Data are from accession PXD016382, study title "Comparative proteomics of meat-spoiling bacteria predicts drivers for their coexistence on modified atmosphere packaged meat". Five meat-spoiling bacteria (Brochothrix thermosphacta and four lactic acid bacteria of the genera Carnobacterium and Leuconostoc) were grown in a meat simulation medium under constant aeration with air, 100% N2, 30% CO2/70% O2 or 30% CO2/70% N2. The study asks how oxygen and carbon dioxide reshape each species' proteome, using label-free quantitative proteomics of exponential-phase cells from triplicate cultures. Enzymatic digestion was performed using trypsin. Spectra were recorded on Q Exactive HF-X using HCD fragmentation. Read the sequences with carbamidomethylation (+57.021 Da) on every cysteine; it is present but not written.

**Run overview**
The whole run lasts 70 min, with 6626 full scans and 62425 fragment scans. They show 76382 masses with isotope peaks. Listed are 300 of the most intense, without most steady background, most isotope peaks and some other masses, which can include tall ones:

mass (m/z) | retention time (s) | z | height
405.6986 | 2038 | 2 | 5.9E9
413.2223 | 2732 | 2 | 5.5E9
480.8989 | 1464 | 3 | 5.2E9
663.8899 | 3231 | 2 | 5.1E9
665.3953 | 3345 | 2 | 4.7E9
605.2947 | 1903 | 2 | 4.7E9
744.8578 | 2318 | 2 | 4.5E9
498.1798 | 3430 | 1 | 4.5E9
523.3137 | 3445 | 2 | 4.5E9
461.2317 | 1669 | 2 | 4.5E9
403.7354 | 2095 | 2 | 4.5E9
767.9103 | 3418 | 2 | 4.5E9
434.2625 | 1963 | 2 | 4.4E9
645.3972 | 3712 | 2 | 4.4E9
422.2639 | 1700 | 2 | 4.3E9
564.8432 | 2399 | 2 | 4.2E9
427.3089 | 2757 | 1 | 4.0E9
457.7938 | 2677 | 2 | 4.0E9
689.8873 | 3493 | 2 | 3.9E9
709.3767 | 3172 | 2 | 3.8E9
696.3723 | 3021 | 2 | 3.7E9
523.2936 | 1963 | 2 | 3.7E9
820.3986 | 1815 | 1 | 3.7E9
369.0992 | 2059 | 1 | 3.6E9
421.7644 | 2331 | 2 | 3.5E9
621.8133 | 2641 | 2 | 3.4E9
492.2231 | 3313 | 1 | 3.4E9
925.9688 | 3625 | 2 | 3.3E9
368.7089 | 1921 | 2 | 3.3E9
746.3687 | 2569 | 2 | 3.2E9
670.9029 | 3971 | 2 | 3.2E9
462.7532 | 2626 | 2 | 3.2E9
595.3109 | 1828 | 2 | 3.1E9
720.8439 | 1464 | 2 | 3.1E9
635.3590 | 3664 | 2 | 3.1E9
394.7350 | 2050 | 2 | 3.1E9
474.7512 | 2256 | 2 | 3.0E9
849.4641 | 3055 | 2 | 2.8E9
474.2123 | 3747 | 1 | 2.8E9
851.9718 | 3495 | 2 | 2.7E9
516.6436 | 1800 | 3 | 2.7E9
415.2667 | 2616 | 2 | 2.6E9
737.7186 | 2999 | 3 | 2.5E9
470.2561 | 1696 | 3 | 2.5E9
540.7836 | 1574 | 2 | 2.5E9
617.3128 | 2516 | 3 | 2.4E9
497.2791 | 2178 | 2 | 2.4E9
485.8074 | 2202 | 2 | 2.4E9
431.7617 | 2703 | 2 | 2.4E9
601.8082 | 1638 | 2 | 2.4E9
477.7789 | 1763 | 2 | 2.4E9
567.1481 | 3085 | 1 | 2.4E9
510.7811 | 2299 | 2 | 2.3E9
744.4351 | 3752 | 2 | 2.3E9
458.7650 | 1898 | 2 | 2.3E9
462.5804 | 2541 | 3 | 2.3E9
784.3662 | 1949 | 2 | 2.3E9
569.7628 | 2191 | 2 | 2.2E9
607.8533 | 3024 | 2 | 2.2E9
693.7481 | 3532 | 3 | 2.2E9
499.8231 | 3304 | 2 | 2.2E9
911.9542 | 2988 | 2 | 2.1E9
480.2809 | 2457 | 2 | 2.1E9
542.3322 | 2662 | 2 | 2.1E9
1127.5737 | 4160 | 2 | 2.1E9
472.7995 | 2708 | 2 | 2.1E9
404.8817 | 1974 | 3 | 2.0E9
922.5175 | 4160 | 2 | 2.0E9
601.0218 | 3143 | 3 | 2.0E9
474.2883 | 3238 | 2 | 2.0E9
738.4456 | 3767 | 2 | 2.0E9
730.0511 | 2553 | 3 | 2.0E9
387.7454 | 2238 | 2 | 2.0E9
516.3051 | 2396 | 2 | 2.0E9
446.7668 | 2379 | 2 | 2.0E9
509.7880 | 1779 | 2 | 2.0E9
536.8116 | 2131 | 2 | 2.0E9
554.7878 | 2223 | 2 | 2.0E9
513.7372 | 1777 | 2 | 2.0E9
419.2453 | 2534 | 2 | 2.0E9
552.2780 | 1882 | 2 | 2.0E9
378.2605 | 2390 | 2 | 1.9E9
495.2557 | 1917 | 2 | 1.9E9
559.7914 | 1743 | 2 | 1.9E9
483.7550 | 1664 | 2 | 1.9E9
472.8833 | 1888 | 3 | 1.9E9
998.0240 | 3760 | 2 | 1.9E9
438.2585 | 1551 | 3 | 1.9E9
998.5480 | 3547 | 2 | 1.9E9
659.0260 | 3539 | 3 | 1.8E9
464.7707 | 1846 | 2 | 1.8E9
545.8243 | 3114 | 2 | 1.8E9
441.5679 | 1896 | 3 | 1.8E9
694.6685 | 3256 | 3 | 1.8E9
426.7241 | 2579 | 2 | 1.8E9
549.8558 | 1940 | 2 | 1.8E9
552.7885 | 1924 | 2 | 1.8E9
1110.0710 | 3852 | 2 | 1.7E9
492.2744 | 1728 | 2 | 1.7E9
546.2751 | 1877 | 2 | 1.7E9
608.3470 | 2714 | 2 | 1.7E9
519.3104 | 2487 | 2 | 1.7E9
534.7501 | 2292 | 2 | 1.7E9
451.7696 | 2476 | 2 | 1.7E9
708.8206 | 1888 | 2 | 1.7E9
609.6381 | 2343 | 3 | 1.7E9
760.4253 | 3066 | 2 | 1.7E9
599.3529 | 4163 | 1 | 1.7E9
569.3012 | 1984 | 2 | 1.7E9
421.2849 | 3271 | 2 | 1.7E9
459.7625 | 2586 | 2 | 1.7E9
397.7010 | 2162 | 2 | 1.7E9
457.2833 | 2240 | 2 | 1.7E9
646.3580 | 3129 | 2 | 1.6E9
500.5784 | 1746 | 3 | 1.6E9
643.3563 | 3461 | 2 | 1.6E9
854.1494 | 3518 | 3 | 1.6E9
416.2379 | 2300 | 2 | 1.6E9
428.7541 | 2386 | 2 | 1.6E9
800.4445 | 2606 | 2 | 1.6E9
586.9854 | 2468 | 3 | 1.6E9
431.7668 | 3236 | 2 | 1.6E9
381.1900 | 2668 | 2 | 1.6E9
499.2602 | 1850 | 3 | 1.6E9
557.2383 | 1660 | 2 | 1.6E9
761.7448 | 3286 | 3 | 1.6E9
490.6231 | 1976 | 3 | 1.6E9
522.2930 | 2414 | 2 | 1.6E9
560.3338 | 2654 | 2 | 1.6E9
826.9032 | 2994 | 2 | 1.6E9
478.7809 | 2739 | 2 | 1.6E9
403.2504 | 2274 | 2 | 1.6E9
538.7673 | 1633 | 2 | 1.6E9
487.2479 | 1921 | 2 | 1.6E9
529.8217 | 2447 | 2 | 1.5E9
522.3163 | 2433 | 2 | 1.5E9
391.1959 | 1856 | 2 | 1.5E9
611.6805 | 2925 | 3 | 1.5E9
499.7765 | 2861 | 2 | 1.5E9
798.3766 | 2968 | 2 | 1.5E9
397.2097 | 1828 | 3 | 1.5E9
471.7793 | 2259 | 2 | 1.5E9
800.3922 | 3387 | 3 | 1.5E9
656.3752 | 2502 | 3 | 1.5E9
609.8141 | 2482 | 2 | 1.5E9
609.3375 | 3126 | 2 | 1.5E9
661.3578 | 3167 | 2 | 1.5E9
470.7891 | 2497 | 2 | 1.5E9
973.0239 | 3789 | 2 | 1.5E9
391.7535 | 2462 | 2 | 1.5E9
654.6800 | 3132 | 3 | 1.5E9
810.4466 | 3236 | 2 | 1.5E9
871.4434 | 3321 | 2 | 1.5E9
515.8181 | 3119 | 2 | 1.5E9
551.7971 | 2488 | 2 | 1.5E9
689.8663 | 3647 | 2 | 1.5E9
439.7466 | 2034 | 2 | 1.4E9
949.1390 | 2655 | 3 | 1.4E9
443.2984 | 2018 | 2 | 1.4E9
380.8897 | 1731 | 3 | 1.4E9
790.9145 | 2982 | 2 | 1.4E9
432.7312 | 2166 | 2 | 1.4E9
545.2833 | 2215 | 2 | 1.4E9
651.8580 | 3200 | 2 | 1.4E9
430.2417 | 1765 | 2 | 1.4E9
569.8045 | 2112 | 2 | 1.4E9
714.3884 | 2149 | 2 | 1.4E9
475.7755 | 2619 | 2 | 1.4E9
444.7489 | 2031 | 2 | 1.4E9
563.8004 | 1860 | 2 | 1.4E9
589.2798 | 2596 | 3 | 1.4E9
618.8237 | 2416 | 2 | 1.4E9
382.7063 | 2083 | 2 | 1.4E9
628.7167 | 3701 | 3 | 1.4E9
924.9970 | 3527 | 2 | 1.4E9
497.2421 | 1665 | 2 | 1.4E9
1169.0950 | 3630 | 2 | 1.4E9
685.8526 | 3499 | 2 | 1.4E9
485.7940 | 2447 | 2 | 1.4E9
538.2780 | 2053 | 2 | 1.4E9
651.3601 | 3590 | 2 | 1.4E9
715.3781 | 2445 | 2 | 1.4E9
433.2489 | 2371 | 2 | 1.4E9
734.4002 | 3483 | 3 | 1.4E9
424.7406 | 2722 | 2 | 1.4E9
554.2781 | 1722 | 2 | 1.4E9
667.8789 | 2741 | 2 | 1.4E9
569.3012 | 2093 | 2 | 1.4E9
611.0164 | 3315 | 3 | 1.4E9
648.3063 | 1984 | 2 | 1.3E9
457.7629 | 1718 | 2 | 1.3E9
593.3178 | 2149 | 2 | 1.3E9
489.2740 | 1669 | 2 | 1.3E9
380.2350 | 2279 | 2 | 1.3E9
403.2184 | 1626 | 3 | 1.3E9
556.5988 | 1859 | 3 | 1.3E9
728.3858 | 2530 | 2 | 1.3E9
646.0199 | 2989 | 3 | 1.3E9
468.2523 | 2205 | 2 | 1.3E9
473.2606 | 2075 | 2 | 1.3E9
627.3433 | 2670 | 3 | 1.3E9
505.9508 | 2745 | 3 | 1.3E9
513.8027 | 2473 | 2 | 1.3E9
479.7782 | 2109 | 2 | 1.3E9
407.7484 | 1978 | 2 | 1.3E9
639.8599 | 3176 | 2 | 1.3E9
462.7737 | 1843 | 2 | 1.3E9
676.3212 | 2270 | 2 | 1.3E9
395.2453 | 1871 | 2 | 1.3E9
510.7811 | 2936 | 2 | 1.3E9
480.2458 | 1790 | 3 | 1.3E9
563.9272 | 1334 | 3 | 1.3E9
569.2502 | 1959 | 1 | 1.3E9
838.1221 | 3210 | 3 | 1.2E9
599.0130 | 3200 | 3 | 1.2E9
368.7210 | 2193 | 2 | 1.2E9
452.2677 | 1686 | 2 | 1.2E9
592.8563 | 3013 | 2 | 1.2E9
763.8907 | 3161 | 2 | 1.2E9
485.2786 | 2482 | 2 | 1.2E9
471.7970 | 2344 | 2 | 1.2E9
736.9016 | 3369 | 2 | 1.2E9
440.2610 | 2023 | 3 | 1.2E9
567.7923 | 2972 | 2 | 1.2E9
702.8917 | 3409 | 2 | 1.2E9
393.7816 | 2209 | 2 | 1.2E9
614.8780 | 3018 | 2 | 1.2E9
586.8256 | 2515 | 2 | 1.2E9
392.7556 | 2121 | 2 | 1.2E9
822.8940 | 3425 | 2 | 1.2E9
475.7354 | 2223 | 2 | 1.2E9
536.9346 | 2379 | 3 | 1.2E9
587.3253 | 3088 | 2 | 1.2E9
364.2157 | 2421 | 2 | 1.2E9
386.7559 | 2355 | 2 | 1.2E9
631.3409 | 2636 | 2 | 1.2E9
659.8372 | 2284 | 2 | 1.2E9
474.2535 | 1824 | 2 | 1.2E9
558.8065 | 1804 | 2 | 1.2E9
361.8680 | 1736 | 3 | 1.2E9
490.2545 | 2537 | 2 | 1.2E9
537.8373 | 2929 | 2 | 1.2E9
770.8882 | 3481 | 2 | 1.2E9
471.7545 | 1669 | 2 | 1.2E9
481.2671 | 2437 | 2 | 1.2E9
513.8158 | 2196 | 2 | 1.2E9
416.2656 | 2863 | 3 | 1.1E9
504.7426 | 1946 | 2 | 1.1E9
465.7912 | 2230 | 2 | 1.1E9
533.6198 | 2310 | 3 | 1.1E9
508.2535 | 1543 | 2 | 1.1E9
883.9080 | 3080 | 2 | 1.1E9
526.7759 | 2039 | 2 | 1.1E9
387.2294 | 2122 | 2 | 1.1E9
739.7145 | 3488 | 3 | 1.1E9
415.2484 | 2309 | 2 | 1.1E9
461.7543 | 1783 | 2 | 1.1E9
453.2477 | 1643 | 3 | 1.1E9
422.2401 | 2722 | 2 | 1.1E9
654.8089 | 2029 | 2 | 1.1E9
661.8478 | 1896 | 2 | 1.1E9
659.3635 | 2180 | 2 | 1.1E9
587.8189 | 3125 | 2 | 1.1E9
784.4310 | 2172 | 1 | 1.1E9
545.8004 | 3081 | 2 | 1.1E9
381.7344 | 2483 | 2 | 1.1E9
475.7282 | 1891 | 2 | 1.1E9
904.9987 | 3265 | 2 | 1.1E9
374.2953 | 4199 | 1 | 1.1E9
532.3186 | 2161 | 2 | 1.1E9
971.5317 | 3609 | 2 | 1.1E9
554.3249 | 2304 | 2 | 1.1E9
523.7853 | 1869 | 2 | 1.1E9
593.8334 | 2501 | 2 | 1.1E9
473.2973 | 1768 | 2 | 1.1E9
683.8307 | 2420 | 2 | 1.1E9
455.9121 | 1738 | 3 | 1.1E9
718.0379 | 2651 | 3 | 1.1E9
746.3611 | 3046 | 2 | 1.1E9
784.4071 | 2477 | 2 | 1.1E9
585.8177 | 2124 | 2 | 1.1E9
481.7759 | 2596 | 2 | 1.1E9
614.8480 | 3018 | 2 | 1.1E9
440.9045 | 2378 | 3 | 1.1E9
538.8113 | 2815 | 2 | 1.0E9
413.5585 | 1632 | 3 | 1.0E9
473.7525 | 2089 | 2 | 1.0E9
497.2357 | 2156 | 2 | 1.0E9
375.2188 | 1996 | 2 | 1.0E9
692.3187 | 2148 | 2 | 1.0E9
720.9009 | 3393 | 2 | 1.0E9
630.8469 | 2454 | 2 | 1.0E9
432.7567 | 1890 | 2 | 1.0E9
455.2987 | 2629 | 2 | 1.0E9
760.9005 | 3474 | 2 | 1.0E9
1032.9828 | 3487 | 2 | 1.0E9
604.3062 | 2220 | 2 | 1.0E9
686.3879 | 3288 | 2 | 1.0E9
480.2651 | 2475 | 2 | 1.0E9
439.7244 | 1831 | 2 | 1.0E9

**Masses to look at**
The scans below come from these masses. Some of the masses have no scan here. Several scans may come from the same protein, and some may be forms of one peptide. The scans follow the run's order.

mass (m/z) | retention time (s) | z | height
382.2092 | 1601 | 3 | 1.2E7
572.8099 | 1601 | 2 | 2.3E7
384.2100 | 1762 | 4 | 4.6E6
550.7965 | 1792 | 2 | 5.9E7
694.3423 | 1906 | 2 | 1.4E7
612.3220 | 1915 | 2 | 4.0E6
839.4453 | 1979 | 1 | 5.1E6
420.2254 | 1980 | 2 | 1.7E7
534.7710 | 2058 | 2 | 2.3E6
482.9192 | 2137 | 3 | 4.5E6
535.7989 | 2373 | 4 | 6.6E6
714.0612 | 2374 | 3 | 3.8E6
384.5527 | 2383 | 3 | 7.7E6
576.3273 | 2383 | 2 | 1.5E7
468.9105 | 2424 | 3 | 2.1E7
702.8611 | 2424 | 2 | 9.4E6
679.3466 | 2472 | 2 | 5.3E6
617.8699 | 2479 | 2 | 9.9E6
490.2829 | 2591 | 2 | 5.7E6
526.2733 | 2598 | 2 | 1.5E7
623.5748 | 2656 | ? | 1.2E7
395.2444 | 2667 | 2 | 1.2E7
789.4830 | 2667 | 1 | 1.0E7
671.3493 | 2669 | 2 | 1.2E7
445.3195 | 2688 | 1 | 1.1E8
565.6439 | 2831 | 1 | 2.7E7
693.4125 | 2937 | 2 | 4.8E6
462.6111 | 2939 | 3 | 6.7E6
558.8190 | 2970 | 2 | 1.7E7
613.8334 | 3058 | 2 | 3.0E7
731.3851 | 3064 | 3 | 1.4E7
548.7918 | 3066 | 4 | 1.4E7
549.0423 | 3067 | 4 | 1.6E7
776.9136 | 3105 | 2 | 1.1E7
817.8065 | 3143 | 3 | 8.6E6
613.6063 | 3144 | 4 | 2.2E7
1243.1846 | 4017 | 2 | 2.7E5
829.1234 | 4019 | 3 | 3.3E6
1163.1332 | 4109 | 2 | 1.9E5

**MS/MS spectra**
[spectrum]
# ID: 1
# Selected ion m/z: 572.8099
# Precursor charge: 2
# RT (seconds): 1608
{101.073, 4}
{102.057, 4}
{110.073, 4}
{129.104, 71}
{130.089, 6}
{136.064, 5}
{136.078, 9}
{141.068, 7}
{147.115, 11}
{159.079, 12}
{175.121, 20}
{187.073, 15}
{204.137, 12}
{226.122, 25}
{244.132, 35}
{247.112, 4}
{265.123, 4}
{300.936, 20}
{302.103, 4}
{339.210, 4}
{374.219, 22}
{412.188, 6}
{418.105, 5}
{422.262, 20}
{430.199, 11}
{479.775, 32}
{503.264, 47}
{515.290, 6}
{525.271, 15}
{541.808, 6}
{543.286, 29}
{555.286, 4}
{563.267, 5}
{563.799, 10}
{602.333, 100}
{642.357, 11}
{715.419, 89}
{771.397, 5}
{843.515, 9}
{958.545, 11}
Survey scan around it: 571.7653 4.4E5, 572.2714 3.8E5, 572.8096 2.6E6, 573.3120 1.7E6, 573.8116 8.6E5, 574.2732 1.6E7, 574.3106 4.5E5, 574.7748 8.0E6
Putative peptide: GEDKLVEAQR (secure)
Fragment annotation: 175.121: y1 +R | 374.219: y3 +AQ | 503.264: y4 +E | 602.333: y5 +V | 715.419: y6 +L | 843.515: y7 +K | 422.262: y7²⁺ | 958.545: y8 +D | 479.775: y8²⁺ | 187.073: b2 +GE | 302.103: b3 +D | 430.199: b4 +K | 543.286: b5 +L | 642.357: b6 +V | 771.397: b7 +E | 412.188: b4-H2O | 525.271: b5-H2O | 159.079: a2 | 515.290: a5 | 563.799: precursor-H2O²⁺ | 244.132: internal DK | 101.073: imm. Q | 102.057: imm. E

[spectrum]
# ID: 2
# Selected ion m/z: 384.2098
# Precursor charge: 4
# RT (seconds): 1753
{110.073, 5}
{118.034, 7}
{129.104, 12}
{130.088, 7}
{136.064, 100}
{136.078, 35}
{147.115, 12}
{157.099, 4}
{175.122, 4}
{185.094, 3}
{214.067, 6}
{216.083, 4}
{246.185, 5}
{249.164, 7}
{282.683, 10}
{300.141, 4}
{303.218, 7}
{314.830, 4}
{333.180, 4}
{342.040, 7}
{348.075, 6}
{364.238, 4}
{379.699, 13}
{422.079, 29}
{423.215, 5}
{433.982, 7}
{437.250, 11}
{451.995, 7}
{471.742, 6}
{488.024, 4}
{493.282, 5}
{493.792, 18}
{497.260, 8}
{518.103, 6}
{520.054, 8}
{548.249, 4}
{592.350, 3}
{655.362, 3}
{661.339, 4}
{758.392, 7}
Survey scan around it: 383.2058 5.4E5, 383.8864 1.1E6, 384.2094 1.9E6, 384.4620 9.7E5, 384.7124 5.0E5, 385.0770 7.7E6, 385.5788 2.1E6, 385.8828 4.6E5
Putative peptide: LIHEVPSPNEDKR (secure)
Fragment annotation: 175.122: y1 +R | 303.218: y2 +K | 661.339: y5 +NED | 758.392: y6 +P | 379.699: y6²⁺ | 423.215: y7²⁺ +S | 471.742: y8²⁺ +P | 314.830: y8³⁺ | 364.238: b3 +LIH | 493.282: b4 +E | 592.350: b5 +V | 437.250: b8²⁺ +PSP | 110.073: imm. H

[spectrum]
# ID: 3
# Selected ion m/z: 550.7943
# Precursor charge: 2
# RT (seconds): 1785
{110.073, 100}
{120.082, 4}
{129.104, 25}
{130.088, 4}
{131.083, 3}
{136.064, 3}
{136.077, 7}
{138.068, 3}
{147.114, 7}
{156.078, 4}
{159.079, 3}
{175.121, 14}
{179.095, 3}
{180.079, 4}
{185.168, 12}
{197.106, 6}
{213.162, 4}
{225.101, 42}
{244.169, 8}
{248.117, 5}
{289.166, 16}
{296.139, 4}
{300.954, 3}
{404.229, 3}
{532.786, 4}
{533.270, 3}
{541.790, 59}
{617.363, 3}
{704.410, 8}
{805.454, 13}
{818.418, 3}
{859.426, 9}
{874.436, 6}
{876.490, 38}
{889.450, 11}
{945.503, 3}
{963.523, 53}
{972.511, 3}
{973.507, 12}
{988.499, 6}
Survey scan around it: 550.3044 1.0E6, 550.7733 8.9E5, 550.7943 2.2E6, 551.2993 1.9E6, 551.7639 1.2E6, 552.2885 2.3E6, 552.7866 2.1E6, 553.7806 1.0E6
Putative peptide: HSATSSLIER (secure)
Fragment annotation: 175.121: y1 +R | 704.410: y6 | 805.454: y7 +T | 876.490: y8 +A | 963.523: y9 +S | 225.101: b2 +HS | 296.139: b3 +A | 945.503: y9-H2O | 197.106: a2 | 541.790: precursor-H2O²⁺ | 131.083: internal SA-CO | 159.079: internal SA | 110.073: imm. H

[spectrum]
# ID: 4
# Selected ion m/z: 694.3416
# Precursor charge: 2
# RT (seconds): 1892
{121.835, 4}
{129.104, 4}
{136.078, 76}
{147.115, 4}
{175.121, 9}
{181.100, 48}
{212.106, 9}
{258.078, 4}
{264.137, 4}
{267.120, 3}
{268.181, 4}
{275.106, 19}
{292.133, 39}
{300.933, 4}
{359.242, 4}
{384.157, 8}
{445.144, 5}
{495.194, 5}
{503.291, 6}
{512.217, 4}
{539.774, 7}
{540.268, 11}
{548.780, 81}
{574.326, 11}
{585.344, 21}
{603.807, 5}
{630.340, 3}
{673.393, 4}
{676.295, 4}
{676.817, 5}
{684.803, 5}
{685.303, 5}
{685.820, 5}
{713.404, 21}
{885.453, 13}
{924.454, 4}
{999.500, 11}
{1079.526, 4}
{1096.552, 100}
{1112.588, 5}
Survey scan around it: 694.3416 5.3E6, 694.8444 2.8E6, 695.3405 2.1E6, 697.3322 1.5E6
Putative peptide: YQPNGDQPEAIR (secure)
Fragment annotation: 175.121: y1 +R | 359.242: y3 +AI | 585.344: y5 +PE | 713.404: y6 +Q | 885.453: y8 +GD | 999.500: y9 +N | 1096.552: y10 +P | 548.780: y10²⁺ | 292.133: b2 +YQ | 1079.526: y10-NH3 | 539.774: y10-H2O²⁺ | 540.268: y10-NH3²⁺ | 603.807: y11-H2O²⁺ | 275.106: b2-NH3 | 264.137: a2 | 212.106: internal PN | 384.157: internal PNGD | 512.217: internal PNGDQ | 136.078: imm. Y

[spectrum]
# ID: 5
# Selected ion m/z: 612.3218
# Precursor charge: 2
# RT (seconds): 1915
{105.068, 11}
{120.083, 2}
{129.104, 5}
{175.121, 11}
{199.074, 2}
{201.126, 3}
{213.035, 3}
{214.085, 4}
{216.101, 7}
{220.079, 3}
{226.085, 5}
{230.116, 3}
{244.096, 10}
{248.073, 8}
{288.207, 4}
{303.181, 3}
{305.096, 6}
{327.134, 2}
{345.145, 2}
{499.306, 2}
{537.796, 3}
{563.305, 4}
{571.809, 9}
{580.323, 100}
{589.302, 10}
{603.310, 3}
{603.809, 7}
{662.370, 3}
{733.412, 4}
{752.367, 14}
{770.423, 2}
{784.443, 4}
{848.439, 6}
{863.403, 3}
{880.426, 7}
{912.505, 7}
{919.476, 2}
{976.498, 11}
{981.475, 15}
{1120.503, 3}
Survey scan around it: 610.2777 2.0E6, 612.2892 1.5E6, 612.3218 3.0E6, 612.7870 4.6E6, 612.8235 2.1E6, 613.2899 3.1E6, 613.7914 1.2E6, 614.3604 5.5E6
Putative peptide: RLVEM[Oxidation]QFER (uncertain)
Fragment annotation: 175.121: y1 +R | 603.310: precursor-H2O²⁺ | 603.809: precursor-NH3²⁺ | 120.083: imm. F

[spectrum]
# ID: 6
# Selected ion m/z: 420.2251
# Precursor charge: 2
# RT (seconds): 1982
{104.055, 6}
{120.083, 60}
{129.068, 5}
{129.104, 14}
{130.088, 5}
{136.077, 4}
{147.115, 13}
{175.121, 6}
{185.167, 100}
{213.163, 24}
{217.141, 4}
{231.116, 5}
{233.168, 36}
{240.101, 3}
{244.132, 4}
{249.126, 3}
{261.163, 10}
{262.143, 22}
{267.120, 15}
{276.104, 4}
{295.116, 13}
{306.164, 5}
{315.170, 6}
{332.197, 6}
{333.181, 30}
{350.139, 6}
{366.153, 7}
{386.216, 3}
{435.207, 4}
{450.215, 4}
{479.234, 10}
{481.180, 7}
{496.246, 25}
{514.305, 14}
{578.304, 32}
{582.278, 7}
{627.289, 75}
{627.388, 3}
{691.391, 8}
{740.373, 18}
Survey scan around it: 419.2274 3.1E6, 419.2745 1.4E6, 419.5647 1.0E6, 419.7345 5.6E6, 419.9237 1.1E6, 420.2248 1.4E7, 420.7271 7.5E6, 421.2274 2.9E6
Putative peptide: VIMYADK (secure)
Fragment annotation: 147.115: y1 +K | 262.143: y2 +D | 333.181: y3 +A | 496.246: y4 +Y | 627.289: y5 +M | 740.373: y6 +I | 213.163: b2 +VI | 578.304: b5 +MYA | 129.104: y1-H2O | 130.088: y1-NH3 | 244.132: y2-H2O | 315.170: y3-H2O | 185.167: a2 | 267.120: internal MY-CO | 295.116: internal MY | 350.139: internal YAD | 366.153: internal MYA | 479.234: internal IMYA | 481.180: internal MYAD | 104.055: imm. M | 136.077: imm. Y

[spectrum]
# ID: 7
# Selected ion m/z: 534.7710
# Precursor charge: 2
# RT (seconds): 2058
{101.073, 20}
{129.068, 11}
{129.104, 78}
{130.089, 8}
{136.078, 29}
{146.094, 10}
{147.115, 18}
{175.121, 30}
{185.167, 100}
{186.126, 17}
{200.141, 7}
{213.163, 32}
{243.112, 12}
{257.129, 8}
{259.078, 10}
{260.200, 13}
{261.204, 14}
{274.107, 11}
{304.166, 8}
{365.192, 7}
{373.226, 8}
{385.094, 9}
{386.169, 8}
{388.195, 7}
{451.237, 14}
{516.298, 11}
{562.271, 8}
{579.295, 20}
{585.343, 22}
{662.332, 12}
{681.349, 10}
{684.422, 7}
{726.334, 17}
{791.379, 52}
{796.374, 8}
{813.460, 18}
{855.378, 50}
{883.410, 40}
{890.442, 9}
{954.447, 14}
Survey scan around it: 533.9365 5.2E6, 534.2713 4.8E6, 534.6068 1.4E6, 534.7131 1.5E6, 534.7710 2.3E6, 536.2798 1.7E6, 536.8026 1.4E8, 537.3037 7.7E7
Putative peptide: LVEM[Oxidation]QFER as its M+1 isotope (secure)
Fragment annotation: 175.121: y1 +R | 304.166: y2 +E | 451.237: y3 +F | 579.295: y4 +Q | 726.334: y5 +M[Oxidation] | 855.378: y6 +E | 954.447: y7 +V | 213.163: b2 +LV | 562.271: y4-NH3 | 662.332: y5-CH4SO | 791.379: y6-CH4SO | 185.167: a2 | 101.073: imm. Q

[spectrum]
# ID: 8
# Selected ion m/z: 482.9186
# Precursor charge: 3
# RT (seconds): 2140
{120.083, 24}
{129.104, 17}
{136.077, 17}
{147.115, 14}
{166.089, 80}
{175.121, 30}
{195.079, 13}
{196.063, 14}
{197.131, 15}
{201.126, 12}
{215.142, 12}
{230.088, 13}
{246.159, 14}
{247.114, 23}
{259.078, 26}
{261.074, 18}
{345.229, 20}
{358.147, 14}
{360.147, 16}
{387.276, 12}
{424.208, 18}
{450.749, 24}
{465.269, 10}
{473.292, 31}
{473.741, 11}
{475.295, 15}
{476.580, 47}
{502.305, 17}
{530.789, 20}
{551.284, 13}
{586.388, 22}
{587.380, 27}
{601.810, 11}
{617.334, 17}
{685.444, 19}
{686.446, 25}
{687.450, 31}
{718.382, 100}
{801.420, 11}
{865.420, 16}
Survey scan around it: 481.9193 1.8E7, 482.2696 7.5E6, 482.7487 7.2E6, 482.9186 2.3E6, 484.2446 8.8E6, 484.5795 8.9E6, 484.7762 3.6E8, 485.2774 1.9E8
Putative peptide: QGAEMERNELLR as its M+1 isotope (uncertain)
Fragment annotation: 175.121: y1 +R | 465.269: y7²⁺ | 530.789: y8²⁺ +M | 476.580: precursor-H2O³⁺

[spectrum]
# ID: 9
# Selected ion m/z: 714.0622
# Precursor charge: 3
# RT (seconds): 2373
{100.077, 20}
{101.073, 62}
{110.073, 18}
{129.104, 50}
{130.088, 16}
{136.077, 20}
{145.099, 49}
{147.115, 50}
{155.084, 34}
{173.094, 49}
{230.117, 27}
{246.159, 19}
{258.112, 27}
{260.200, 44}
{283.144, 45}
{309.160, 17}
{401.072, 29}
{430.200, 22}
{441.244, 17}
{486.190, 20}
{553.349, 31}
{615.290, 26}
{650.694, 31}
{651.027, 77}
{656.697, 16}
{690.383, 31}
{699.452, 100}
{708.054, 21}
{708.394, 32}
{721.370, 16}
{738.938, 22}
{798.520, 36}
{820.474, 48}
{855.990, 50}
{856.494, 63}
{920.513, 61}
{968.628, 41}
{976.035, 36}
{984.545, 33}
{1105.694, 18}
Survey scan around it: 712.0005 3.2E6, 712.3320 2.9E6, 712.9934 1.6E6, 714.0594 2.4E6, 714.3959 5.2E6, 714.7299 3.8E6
Putative peptide: ATQEAYNKEHGIVPQTIIK (secure)
Fragment annotation: 147.115: y1 +K | 260.200: y2 +I | 699.452: y6 | 798.520: y7 +V | 968.628: y9 +GI | 1105.694: y10 +H | 553.349: y10²⁺ | 738.938: y13²⁺ +NKE | 820.474: y14²⁺ +Y | 855.990: y15²⁺ +A | 920.513: y16²⁺ +E | 984.545: y17²⁺ +Q | 656.697: y17³⁺ | 690.383: y18³⁺ +T | 173.094: b2 +AT | 430.200: b4 +QE | 615.290: b11²⁺ | 721.370: b13²⁺ +IV | 129.104: y1-H2O | 130.088: y1-NH3 | 976.035: y17-NH3²⁺ | 155.084: b2-H2O | 283.144: b3-H2O | 145.099: a2 | 708.054: precursor-H2O³⁺ | 230.117: internal TQ | 258.112: internal QE | 101.073: imm. Q | 110.073: imm. H | 136.077: imm. Y | 708.394: precursor-H2O³⁺ iso1 | 856.494: y15²⁺ iso1

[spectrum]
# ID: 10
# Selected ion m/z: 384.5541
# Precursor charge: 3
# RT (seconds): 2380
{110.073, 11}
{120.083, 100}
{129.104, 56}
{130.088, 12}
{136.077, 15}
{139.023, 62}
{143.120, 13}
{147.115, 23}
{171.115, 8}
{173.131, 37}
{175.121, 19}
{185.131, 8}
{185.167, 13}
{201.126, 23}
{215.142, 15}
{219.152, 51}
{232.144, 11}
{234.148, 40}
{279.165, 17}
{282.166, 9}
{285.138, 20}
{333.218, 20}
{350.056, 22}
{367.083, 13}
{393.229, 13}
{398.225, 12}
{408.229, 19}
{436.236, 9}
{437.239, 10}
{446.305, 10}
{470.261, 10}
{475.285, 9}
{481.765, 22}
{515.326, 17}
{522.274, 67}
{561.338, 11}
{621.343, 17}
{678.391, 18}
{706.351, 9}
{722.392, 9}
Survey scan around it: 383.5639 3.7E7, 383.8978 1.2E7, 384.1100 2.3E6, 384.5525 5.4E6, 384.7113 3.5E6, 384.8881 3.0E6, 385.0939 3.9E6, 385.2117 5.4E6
Putative peptide: VKDTFDLVSK (probable)
Fragment annotation: 147.115: y1 +K | 234.148: y2 +S | 333.218: y3 +V | 446.305: y4 +L | 561.338: y5 +D | 706.351: b6 | 129.104: y1-H2O | 130.088: y1-NH3 | 215.142: y4-NH3²⁺ | 120.083: imm. F

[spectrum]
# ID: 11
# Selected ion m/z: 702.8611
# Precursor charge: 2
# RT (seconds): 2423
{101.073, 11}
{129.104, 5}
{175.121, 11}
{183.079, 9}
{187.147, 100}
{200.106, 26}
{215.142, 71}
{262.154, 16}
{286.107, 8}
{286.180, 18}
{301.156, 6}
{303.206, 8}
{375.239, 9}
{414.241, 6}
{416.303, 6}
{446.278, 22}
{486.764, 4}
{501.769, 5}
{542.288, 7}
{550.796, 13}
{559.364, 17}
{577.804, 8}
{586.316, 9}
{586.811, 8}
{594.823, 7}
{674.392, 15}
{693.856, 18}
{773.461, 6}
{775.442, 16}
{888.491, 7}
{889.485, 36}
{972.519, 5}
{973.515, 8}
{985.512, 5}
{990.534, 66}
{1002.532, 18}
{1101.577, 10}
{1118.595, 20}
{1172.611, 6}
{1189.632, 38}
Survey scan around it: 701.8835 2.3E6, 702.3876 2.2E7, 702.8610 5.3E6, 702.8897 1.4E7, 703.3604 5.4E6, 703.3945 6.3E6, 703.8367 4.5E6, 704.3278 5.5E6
Putative peptide: ESSVNDEIDKLR (secure)
Fragment annotation: 175.121: y1 +R | 416.303: y3 +KL | 773.461: y6 +EID | 888.491: y7 +D | 1002.532: y8 +N | 501.769: y8²⁺ | 594.823: y10²⁺ +SV | 985.512: y8-NH3 | 286.107: b3-H2O | 693.856: precursor-H2O²⁺
Another precursor seems to contribute: TLAQTNTDIALSR (2+), giving 215.142: b2 | 262.154: y2 | 286.180: b3 | 375.239: y3 | 414.241: b4 | 446.278: y4 | 559.364: y5 | 674.392: y6 | 775.442: y7 | 889.485: y8 | 990.534: y9 | 1118.595: y10 | 1189.632: y11

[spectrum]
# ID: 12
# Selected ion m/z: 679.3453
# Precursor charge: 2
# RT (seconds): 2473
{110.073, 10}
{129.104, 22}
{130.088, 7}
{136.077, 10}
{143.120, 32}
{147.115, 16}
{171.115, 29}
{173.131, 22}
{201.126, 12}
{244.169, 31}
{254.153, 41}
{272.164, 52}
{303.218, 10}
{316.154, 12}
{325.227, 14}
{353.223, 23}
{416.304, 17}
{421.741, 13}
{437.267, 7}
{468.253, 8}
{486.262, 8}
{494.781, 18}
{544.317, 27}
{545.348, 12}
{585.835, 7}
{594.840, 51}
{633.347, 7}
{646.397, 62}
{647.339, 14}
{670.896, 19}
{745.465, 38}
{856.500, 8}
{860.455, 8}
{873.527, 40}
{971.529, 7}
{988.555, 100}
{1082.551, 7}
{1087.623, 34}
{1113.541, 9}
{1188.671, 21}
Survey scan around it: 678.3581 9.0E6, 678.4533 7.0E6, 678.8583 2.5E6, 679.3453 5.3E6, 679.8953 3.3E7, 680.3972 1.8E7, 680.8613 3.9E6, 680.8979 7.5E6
Putative peptide: KM[Oxidation]SEDLTNYLK (uncertain)
Fragment annotation: 147.115: y1 +K | 1082.551: y9 | 130.088: y1-NH3 | 647.339: precursor-CH4SO²⁺ | 136.077: imm. Y

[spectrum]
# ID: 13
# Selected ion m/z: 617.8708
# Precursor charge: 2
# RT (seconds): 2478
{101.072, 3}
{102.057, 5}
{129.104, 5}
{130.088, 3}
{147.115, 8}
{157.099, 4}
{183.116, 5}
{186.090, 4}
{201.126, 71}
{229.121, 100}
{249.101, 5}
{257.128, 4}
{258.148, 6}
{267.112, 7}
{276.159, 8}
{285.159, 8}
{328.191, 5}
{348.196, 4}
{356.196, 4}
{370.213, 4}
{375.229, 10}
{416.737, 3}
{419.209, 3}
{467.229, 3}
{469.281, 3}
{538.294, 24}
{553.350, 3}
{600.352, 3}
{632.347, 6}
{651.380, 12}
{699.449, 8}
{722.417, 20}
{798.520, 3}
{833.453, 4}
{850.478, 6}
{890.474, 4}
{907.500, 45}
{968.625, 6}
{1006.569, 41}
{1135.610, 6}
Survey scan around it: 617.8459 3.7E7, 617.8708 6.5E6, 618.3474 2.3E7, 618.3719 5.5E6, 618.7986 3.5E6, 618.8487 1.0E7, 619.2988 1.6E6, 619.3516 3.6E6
Compared with scan 9, this peptide measures about 905.44 Da lighter. Recurring here: that scan's y1, y6, y7, y9 and y10²⁺.
Putative peptide: EHGIVPQTIIK (probable)
Fragment annotation: 147.115: y1 +K | 699.449: y6 | 798.520: y7 +V | 968.625: y9 +GI | 553.350: y10²⁺ +H | 267.112: b2 +EH | 129.104: y1-H2O | 130.088: y1-NH3 | 249.101: b2-H2O | 419.209: b4-H2O | 102.057: a1 | 101.072: imm. Q
Another precursor seems to contribute: VEVGQAIYVEK (2+), giving 229.121: b2 | 276.159: y2 | 328.191: b3 | 375.229: y3 | 538.294: y4 | 651.380: y5 | 722.417: y6 | 850.478: y7 | 907.500: y8 | 1006.569: y9 | 1135.610: y10

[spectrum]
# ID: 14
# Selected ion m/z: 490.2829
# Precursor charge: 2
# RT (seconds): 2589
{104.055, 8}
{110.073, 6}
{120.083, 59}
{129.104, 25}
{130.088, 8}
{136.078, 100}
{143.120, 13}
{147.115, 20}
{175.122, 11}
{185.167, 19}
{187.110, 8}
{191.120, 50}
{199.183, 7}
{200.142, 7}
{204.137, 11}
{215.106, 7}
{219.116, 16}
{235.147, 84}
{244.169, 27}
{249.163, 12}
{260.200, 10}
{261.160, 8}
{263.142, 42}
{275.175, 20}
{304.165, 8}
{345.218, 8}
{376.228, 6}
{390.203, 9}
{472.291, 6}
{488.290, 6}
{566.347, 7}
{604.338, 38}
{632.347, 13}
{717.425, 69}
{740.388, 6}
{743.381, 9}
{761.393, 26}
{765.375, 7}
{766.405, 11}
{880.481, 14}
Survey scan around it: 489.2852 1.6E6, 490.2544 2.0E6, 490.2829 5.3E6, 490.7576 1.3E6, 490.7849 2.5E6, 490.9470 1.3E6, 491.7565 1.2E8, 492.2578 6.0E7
Putative peptide: VYLLTDAGK (secure)
Fragment annotation: 147.115: y1 +K | 204.137: y2 +G | 275.175: y3 +A | 390.203: y4 +D | 604.338: y6 +LT | 717.425: y7 +L | 880.481: y8 +Y | 263.142: b2 +VY | 376.228: b3 +L | 129.104: y1-H2O | 130.088: y1-NH3 | 187.110: y2-NH3 | 235.147: a2 | 136.078: imm. Y

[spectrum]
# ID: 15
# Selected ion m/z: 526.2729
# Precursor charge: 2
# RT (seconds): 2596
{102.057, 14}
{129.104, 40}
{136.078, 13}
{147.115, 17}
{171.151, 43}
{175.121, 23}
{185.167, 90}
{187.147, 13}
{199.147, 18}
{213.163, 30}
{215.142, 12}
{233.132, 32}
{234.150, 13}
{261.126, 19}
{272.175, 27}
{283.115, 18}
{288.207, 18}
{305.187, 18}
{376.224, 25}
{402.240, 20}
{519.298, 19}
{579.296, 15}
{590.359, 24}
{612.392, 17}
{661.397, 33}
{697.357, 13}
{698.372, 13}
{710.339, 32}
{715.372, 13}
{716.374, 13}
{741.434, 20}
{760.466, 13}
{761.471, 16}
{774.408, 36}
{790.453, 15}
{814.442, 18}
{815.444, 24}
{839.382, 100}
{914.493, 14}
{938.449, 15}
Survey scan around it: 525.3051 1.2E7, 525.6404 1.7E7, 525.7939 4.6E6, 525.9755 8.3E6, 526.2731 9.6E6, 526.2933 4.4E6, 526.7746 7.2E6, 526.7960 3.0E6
Putative peptide: LVEMQFER (secure)
Fragment annotation: 175.121: y1 +R | 579.296: y4 +QFE | 710.339: y5 +M | 839.382: y6 +E | 938.449: y7 +V | 213.163: b2 +LV | 185.167: a2 | 102.057: imm. E
Another precursor seems to contribute: KLEQESVVATLAASK (3+), giving 147.115: y1 | 305.187: y3 | 376.224: y4 | 590.359: y6 | 661.397: y7 | 715.372: b6 | 760.466: y8 | 814.442: b7

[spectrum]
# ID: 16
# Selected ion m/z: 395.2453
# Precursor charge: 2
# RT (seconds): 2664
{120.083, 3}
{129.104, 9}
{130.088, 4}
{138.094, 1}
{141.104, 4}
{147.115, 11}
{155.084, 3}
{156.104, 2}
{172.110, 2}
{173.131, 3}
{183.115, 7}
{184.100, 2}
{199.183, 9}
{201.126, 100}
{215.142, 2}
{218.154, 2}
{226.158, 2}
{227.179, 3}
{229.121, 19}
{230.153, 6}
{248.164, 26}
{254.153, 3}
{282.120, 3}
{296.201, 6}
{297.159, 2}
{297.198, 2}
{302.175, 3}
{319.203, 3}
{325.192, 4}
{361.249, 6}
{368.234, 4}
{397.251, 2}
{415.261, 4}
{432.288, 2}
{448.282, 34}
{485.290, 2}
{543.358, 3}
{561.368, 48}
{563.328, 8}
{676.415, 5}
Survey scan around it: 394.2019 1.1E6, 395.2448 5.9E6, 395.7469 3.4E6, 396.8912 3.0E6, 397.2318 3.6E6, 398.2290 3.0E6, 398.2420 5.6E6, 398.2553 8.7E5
Putative peptide: DLISITK (secure)
Fragment annotation: 147.115: y1 +K | 248.164: y2 +T | 361.249: y3 +I | 448.282: y4 +S | 561.368: y5 +I | 229.121: b2 +DL | 129.104: y1-H2O | 130.088: y1-NH3 | 230.153: y2-H2O | 543.358: y5-H2O | 201.126: a2 | 199.183: internal LI-CO | 215.142: internal IT | 227.179: internal LI | 302.175: internal SIT | 415.261: internal ISIT

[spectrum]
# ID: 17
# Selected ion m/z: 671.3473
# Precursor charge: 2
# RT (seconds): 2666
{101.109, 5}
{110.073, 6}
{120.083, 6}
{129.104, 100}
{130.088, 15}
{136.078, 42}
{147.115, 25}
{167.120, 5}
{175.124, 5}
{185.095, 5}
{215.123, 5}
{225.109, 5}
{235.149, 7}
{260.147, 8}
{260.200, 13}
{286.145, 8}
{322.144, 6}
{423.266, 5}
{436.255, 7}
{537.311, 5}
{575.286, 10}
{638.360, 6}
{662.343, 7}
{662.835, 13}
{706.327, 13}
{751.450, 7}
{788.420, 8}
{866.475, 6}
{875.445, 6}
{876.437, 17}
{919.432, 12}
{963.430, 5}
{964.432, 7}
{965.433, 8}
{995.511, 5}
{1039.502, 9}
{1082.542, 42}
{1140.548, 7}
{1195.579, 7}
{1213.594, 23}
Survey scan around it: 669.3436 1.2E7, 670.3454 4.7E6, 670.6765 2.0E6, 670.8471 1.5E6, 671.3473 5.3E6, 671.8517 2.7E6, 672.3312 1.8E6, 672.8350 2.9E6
Putative peptide: KMSEDLTNYLK (secure)
Fragment annotation: 147.115: y1 +K | 260.200: y2 +L | 423.266: y3 +Y | 537.311: y4 +N | 638.360: y5 +T | 751.450: y6 +L | 866.475: y7 +D | 995.511: y8 +E | 1082.542: y9 +S | 1213.594: y10 +M | 260.147: b2 +KM | 919.432: b8 | 1195.579: b10 +YL | 129.104: y1-H2O | 130.088: y1-NH3 | 101.109: a1 | 662.343: precursor-H2O²⁺ | 662.835: precursor-NH3²⁺ | 136.078: imm. Y
Another precursor seems to contribute: TTTYGIMGVEDR (2+), giving 575.286: y5 | 706.327: y6 | 876.437: y8 | 1039.502: y9 | 1140.548: y10

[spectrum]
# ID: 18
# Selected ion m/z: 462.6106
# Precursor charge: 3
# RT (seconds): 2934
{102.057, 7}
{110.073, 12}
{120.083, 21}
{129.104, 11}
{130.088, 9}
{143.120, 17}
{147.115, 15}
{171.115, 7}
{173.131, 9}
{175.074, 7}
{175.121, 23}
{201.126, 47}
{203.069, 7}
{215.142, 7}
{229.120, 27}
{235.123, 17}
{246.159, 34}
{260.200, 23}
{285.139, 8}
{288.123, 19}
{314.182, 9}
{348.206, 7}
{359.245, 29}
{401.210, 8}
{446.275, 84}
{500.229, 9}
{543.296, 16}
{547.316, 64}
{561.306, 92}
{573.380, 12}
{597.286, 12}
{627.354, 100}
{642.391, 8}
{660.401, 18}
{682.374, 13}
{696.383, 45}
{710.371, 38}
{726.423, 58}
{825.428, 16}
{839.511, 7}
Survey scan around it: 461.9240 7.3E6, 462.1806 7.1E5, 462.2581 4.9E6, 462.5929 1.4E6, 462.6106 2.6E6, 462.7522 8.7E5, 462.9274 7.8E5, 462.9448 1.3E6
Putative peptide: IREIDVLTGEIK (probable)
Fragment annotation: 147.115: y1 +K | 260.200: y2 +I | 547.316: y5 +TGE | 660.401: y6 +L | 627.354: b5 | 314.182: b5²⁺ | 726.423: b6 +V | 839.511: b7 +L | 129.104: y1-H2O | 130.088: y1-NH3 | 642.391: y6-H2O | 288.123: internal TGE | 401.210: internal LTGE | 102.057: imm. E

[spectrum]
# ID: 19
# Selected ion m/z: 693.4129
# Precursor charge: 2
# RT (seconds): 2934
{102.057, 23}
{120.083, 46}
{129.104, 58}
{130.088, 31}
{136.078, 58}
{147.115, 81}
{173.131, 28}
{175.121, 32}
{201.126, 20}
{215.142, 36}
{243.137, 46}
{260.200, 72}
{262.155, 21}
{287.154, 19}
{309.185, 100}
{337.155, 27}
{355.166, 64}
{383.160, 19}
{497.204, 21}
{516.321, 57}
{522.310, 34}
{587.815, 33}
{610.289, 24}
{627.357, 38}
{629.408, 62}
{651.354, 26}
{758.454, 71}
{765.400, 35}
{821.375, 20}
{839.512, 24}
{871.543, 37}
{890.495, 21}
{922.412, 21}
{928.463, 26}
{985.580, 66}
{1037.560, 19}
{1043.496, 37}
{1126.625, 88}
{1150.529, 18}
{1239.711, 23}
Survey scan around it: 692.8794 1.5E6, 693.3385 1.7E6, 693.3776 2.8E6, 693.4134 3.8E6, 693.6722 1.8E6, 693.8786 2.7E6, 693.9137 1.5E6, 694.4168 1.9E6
The same neutral mass as scan 18, in a different charge state and at about the same time. Recurring here: scan 18's b5, b7, y1 and y2.
Putative peptide: IREIDVLTGEIK (probable)
Fragment annotation: 147.115: y1 +K | 260.200: y2 +I | 627.357: b5 | 839.512: b7 +VL | 1126.625: b10 +TGE | 1239.711: b11 +I | 129.104: y1-H2O | 130.088: y1-NH3 | 102.057: imm. E
Another precursor seems to contribute: FRPM[Oxidation]TGDTLDYNEFISR (3+), giving 175.121: y1 | 262.155: y2 | 522.310: y4 | 651.354: y5 | 765.400: y6 | 821.375: b7 | 928.463: y7 | 1043.496: y8 | 1150.529: b10

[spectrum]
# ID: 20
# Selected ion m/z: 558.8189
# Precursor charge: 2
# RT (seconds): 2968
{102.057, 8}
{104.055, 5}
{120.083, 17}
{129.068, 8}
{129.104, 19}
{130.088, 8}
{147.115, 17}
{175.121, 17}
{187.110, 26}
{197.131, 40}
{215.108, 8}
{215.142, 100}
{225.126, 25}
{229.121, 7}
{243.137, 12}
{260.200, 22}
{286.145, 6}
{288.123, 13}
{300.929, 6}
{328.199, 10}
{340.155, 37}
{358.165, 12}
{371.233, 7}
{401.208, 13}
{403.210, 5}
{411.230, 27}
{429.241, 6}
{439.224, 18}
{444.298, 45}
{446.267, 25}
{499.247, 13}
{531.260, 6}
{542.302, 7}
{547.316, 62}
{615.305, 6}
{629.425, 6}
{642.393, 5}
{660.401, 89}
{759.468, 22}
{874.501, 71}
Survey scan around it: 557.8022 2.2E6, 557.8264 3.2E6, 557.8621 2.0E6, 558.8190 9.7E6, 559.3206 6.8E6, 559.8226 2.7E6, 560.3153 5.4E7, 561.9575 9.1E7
Compared with scan 18, this peptide measures about 269.19 Da lighter. Recurring here: scan 18's y1, y2, y5 and y6. Moved by the same mass: scan 18's b5 to 358.165 (b3 here).
Putative peptide: EIDVLTGEIK (secure)
Fragment annotation: 147.115: y1 +K | 260.200: y2 +I | 446.267: y4 +GE | 547.316: y5 +T | 660.401: y6 +L | 759.468: y7 +V | 874.501: y8 +D | 243.137: b2 +EI | 358.165: b3 +D | 129.104: y1-H2O | 130.088: y1-NH3 | 371.233: y3-H2O | 429.241: y4-NH3 | 642.393: y6-H2O | 225.126: b2-H2O | 340.155: b3-H2O | 439.224: b4-H2O | 102.057: a1 | 215.142: a2 | 229.121: internal ID | 288.123: internal TGE | 401.208: internal LTGE

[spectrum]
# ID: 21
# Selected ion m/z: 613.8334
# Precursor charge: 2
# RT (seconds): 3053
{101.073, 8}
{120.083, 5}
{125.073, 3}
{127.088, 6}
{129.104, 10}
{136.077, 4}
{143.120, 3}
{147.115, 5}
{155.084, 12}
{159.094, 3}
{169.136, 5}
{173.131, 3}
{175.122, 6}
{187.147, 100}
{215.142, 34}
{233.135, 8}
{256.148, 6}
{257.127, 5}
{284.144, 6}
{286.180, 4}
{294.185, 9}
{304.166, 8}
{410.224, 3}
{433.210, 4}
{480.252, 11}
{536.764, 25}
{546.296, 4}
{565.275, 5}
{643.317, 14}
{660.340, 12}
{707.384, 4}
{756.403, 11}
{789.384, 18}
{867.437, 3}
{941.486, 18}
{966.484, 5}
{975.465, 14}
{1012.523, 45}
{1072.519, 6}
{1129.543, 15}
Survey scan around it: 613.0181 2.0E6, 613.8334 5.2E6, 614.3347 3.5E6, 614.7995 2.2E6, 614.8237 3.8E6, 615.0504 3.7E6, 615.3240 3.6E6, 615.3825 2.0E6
Putative peptide: TLAGQLYGEFK (secure)
Fragment annotation: 147.115: y1 +K | 294.185: y2 +F | 480.252: y4 +GE | 643.317: y5 +Y | 756.403: y6 +L | 941.486: y8 +GQ | 1012.523: y9 +A | 215.142: b2 +TL | 286.180: b3 +A | 129.104: y1-H2O | 867.437: y7-NH3 | 187.147: a2 | 257.127: internal AGQ | 101.073: imm. Q | 120.083: imm. F | 136.077: imm. Y

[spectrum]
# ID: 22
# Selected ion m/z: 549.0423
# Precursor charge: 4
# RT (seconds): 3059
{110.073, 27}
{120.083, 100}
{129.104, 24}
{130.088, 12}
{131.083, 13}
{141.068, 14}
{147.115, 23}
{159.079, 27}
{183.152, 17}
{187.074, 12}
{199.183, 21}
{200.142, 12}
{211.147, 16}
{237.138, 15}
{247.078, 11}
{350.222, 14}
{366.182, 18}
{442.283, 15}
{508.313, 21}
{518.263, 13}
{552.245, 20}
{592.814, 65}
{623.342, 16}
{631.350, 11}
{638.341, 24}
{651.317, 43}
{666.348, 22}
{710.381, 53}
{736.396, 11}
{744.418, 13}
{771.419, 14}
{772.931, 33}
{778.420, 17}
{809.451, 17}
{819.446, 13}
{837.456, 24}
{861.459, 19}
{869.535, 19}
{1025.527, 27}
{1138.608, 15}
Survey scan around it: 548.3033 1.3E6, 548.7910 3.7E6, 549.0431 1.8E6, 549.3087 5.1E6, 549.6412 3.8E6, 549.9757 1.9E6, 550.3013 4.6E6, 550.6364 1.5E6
Putative peptide: ADVEHVPIFPATHFIANADK as its M+1 isotope (probable)
Fragment annotation: 147.115: y1 +K | 518.263: y5 | 631.350: y6 +I | 778.420: y7 +F | 592.814: y11²⁺ | 666.348: y12²⁺ +F | 771.419: y14²⁺ +PI | 187.074: b2 +AD | 552.245: b5 +VEH | 651.317: b6 +V | 861.459: b8 +PI | 129.104: y1-H2O | 130.088: y1-NH3 | 159.079: a2 | 183.152: internal PI-CO | 211.147: internal PI | 237.138: internal HV | 366.182: internal VEH | 110.073: imm. H | 120.083: imm. F

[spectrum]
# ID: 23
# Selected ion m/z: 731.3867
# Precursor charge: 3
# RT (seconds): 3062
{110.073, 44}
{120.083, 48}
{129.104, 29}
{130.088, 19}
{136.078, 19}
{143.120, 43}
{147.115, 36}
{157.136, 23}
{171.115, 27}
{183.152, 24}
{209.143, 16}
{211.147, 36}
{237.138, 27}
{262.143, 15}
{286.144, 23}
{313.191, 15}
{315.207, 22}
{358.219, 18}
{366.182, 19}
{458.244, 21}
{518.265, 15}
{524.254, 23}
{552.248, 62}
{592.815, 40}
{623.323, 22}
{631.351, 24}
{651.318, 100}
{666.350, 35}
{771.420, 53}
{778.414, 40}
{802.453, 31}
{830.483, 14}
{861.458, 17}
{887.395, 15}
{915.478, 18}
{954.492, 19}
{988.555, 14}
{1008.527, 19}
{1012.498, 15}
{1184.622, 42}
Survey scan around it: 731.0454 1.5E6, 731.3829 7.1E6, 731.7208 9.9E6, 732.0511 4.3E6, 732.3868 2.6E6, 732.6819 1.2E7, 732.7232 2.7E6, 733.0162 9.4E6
Putative peptide: ADVEHVPIFPATHFIANADK (secure)
Fragment annotation: 147.115: y1 +K | 262.143: y2 +D | 518.265: y5 +ANA | 631.351: y6 +I | 778.414: y7 +F | 915.478: y8 +H | 458.244: y8²⁺ | 1184.622: y11 +PAT | 592.815: y11²⁺ | 666.350: y12²⁺ +F | 771.420: y14²⁺ +PI | 286.144: b3 +ADV | 552.248: b5 +EH | 651.318: b6 +V | 861.458: b8 +PI | 1008.527: b9 +F | 129.104: y1-H2O | 130.088: y1-NH3 | 524.254: a5 | 623.323: a6 | 183.152: internal PI-CO | 209.143: internal HV-CO | 211.147: internal PI | 237.138: internal HV | 358.219: internal PIF | 366.182: internal VEH | 110.073: imm. H | 120.083: imm. F

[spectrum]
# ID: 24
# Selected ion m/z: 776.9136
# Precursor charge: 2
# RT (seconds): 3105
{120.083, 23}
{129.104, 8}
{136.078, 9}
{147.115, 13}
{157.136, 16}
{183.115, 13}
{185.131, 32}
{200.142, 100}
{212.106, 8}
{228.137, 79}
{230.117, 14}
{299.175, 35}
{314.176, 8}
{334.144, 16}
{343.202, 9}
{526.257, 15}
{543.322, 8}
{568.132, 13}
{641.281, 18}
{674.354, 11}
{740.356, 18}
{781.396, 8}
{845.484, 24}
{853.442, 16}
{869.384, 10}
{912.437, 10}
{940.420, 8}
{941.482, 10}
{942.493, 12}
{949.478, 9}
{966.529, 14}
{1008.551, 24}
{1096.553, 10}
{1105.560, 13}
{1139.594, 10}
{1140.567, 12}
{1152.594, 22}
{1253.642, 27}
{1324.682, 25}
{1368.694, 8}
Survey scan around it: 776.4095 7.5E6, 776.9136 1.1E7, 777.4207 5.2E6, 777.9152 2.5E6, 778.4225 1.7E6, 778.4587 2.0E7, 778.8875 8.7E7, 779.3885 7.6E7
Putative peptide: IAAGTMYGATENLLK (probable)
Fragment annotation: 147.115: y1 +K | 845.484: y8 | 1008.551: y9 +Y | 1139.594: y10 +M | 1368.694: y13 +AGT | 185.131: b2 +IA | 129.104: y1-H2O | 157.136: a2 | 136.078: imm. Y
Another precursor seems to contribute: NLATGELLVDTYDK (2+), giving 228.137: b2 | 299.175: b3 | 526.257: y4 | 740.356: y6 | 853.442: y7 | 966.529: y8 | 1152.594: y10 | 1253.642: y11 | 1324.682: y12

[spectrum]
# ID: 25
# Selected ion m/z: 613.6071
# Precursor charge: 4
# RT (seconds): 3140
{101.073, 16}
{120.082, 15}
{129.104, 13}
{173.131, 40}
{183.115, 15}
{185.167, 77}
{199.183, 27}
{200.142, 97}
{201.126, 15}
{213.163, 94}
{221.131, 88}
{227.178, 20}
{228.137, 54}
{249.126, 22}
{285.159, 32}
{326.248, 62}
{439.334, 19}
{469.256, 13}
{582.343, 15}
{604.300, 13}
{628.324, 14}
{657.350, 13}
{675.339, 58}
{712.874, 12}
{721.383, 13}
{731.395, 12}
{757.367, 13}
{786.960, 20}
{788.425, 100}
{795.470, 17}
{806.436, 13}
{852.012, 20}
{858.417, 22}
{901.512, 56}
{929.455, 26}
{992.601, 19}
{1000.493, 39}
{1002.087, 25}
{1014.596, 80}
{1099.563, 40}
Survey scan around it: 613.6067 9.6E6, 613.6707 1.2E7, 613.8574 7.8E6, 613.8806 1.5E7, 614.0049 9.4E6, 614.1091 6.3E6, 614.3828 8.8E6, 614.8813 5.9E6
Putative peptide: TFTVSNVIQQVNKPTLVIAHNK (probable)
Fragment annotation: 469.256: y4 | 582.343: y5 +I | 992.601: y9 | 795.470: y14²⁺ | 852.012: y15²⁺ +I | 1002.087: y18²⁺ +SNV | 249.126: b2 +TF | 129.104: y1-H2O | 786.960: y14-NH3²⁺ | 221.131: a2 | 101.073: imm. Q | 120.082: imm. F
Another precursor seems to contribute: NLGIQTIVAATESGHTAR (3+), giving 228.137: b2 | 285.159: b3 | 628.324: y6 | 757.367: y7 | 858.417: y8 | 929.455: y9 | 1000.493: y10 | 1099.563: y11

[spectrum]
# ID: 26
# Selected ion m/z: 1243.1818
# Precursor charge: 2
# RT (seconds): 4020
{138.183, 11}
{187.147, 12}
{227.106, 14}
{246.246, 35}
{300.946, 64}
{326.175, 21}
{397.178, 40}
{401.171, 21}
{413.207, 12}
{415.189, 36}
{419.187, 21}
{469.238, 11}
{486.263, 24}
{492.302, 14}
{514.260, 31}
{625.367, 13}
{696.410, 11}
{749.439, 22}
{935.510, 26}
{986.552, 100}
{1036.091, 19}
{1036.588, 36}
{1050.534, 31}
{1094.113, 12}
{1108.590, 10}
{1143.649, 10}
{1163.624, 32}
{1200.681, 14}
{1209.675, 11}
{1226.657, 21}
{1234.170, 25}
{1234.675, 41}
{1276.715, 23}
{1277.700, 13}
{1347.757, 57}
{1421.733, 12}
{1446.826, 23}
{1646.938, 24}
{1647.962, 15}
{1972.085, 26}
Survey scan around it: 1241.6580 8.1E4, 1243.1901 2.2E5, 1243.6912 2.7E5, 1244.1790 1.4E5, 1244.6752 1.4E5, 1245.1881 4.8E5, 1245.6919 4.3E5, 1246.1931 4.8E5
Putative peptide: EGIDVPEVSLVAILDADKEGFLR (probable)
Fragment annotation: 492.302: y4 | 749.439: y6 +KE | 935.510: y8 +AD | 1050.534: y9 +D | 1163.624: y10 +L | 1276.715: y11 +I | 1347.757: y12 +A | 1446.826: y13 +V | 1646.938: y15 +SL | 1972.085: y18 +PEV | 986.552: y18²⁺ | 1036.091: y19²⁺ +V | 415.189: b4 | 514.260: b5 +V | 397.178: b4-H2O | 486.263: a5 | 1234.170: precursor-H2O²⁺ | 1234.675: precursor-NH3²⁺ | 227.106: internal PE | 326.175: internal VPE | 413.207: internal PEVS | 625.367: internal PEVSLV | 1036.588: y19²⁺ iso1

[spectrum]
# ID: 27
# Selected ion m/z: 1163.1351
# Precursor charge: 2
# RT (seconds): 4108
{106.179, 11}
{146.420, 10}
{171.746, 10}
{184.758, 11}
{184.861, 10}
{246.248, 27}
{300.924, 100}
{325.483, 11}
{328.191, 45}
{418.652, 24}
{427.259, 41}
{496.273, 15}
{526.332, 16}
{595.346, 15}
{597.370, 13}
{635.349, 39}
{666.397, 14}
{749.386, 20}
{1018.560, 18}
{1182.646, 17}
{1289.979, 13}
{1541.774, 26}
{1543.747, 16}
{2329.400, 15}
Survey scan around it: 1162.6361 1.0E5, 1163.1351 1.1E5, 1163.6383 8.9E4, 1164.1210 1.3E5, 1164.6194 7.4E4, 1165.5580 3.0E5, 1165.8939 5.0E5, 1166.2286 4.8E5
Putative peptide: DVIVVASVSCIYGLVNPLDYK as its M+1 isotope (probable)
Fragment annotation: 635.349: y5 | 749.386: y6 +N | 1018.560: y9 +GLV | 1541.774: y13 | 328.191: b3 +DVI | 427.259: b4 +V | 526.332: b5 +V | 597.370: b6 +A | 666.397: b7-H2O

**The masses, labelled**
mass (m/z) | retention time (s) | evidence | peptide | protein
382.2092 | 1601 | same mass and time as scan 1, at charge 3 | GEDKLVEAQR | uvrB
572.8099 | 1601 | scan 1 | GEDKLVEAQR | uvrB
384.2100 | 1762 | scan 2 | LIHEVPSPNEDKR | PadR family transcriptional regulator (A0AAW9K9W4)
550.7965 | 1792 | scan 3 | HSATSSLIER | uvrB
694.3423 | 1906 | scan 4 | YQPNGDQPEAIR | uvrB
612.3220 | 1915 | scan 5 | RLVEM[Oxidation]QFER (uncertain) | uvrB, if the peptide is right
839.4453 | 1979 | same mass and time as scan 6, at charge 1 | VIMYADK | uvrB
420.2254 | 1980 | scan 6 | VIMYADK | uvrB
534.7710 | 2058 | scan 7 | LVEM[Oxidation]QFER as its M+1 isotope | uvrB
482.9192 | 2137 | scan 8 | QGAEMERNELLR as its M+1 isotope (uncertain) | uvrB, if the peptide is right
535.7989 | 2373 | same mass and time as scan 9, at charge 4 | ATQEAYNKEHGIVPQTIIK | uvrB
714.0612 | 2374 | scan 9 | ATQEAYNKEHGIVPQTIIK | uvrB
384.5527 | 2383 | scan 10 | VKDTFDLVSK | uvrB
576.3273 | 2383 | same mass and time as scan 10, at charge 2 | VKDTFDLVSK | uvrB
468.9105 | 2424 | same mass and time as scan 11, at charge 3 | ESSVNDEIDKLR | uvrB
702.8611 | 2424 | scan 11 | ESSVNDEIDKLR | uvrB
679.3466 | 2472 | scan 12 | KM[Oxidation]SEDLTNYLK (uncertain) | uvrB, if the peptide is right
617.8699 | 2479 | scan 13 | EHGIVPQTIIK | uvrB
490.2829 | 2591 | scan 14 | VYLLTDAGK | PadR family transcriptional regulator (A0AAW9K9W4)
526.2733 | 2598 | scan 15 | LVEMQFER | uvrB
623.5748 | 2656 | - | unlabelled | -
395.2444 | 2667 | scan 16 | DLISITK | uvrB
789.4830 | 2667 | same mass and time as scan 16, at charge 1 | DLISITK | uvrB
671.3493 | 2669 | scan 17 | KMSEDLTNYLK | uvrB
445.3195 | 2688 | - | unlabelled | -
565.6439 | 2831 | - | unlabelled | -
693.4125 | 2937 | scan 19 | IREIDVLTGEIK | uvrB
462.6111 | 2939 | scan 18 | IREIDVLTGEIK | uvrB
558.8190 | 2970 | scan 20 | EIDVLTGEIK | uvrB
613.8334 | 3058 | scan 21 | TLAGQLYGEFK | uvrB
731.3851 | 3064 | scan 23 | ADVEHVPIFPATHFIANADK | uvrB
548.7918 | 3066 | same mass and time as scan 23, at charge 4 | ADVEHVPIFPATHFIANADK | uvrB
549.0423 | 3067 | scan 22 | ADVEHVPIFPATHFIANADK as its M+1 isotope | uvrB
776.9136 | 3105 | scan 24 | IAAGTMYGATENLLK | PadR family transcriptional regulator (A0AAW9K9W4)
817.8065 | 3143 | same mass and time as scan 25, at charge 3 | TFTVSNVIQQVNKPTLVIAHNK | uvrB
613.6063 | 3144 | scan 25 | TFTVSNVIQQVNKPTLVIAHNK | uvrB
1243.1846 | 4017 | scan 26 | EGIDVPEVSLVAILDADKEGFLR | uvrB
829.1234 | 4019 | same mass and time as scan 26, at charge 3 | EGIDVPEVSLVAILDADKEGFLR | uvrB
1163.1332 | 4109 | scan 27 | DVIVVASVSCIYGLVNPLDYK as its M+1 isotope | uvrB

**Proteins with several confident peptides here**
- Scans 1, 3, 4, 6, 7, 9, 10, 11, 13, 15, 16, 17, 18, 19, 20, 21, 22, 23, 25, 26 and 27: 18 peptides of UvrABC system protein B (uvrB, A0AAW9JXL0). These scans cover residues 2-23, 47-79, 113-134, 136-156, 177-184, 225-256, 277-286, 457-467, 508-530, 550-556, 573-591 and 595-601 of its 660 residues. Scans 5, 8 and 12 may belong here too.
- Scans 2, 14 and 24: 3 peptides of PadR family transcriptional regulator (RAK27_14760, A0AAW9K9W4). These scans cover residues 43-57, 60-72 and 75-83 of its 104 residues.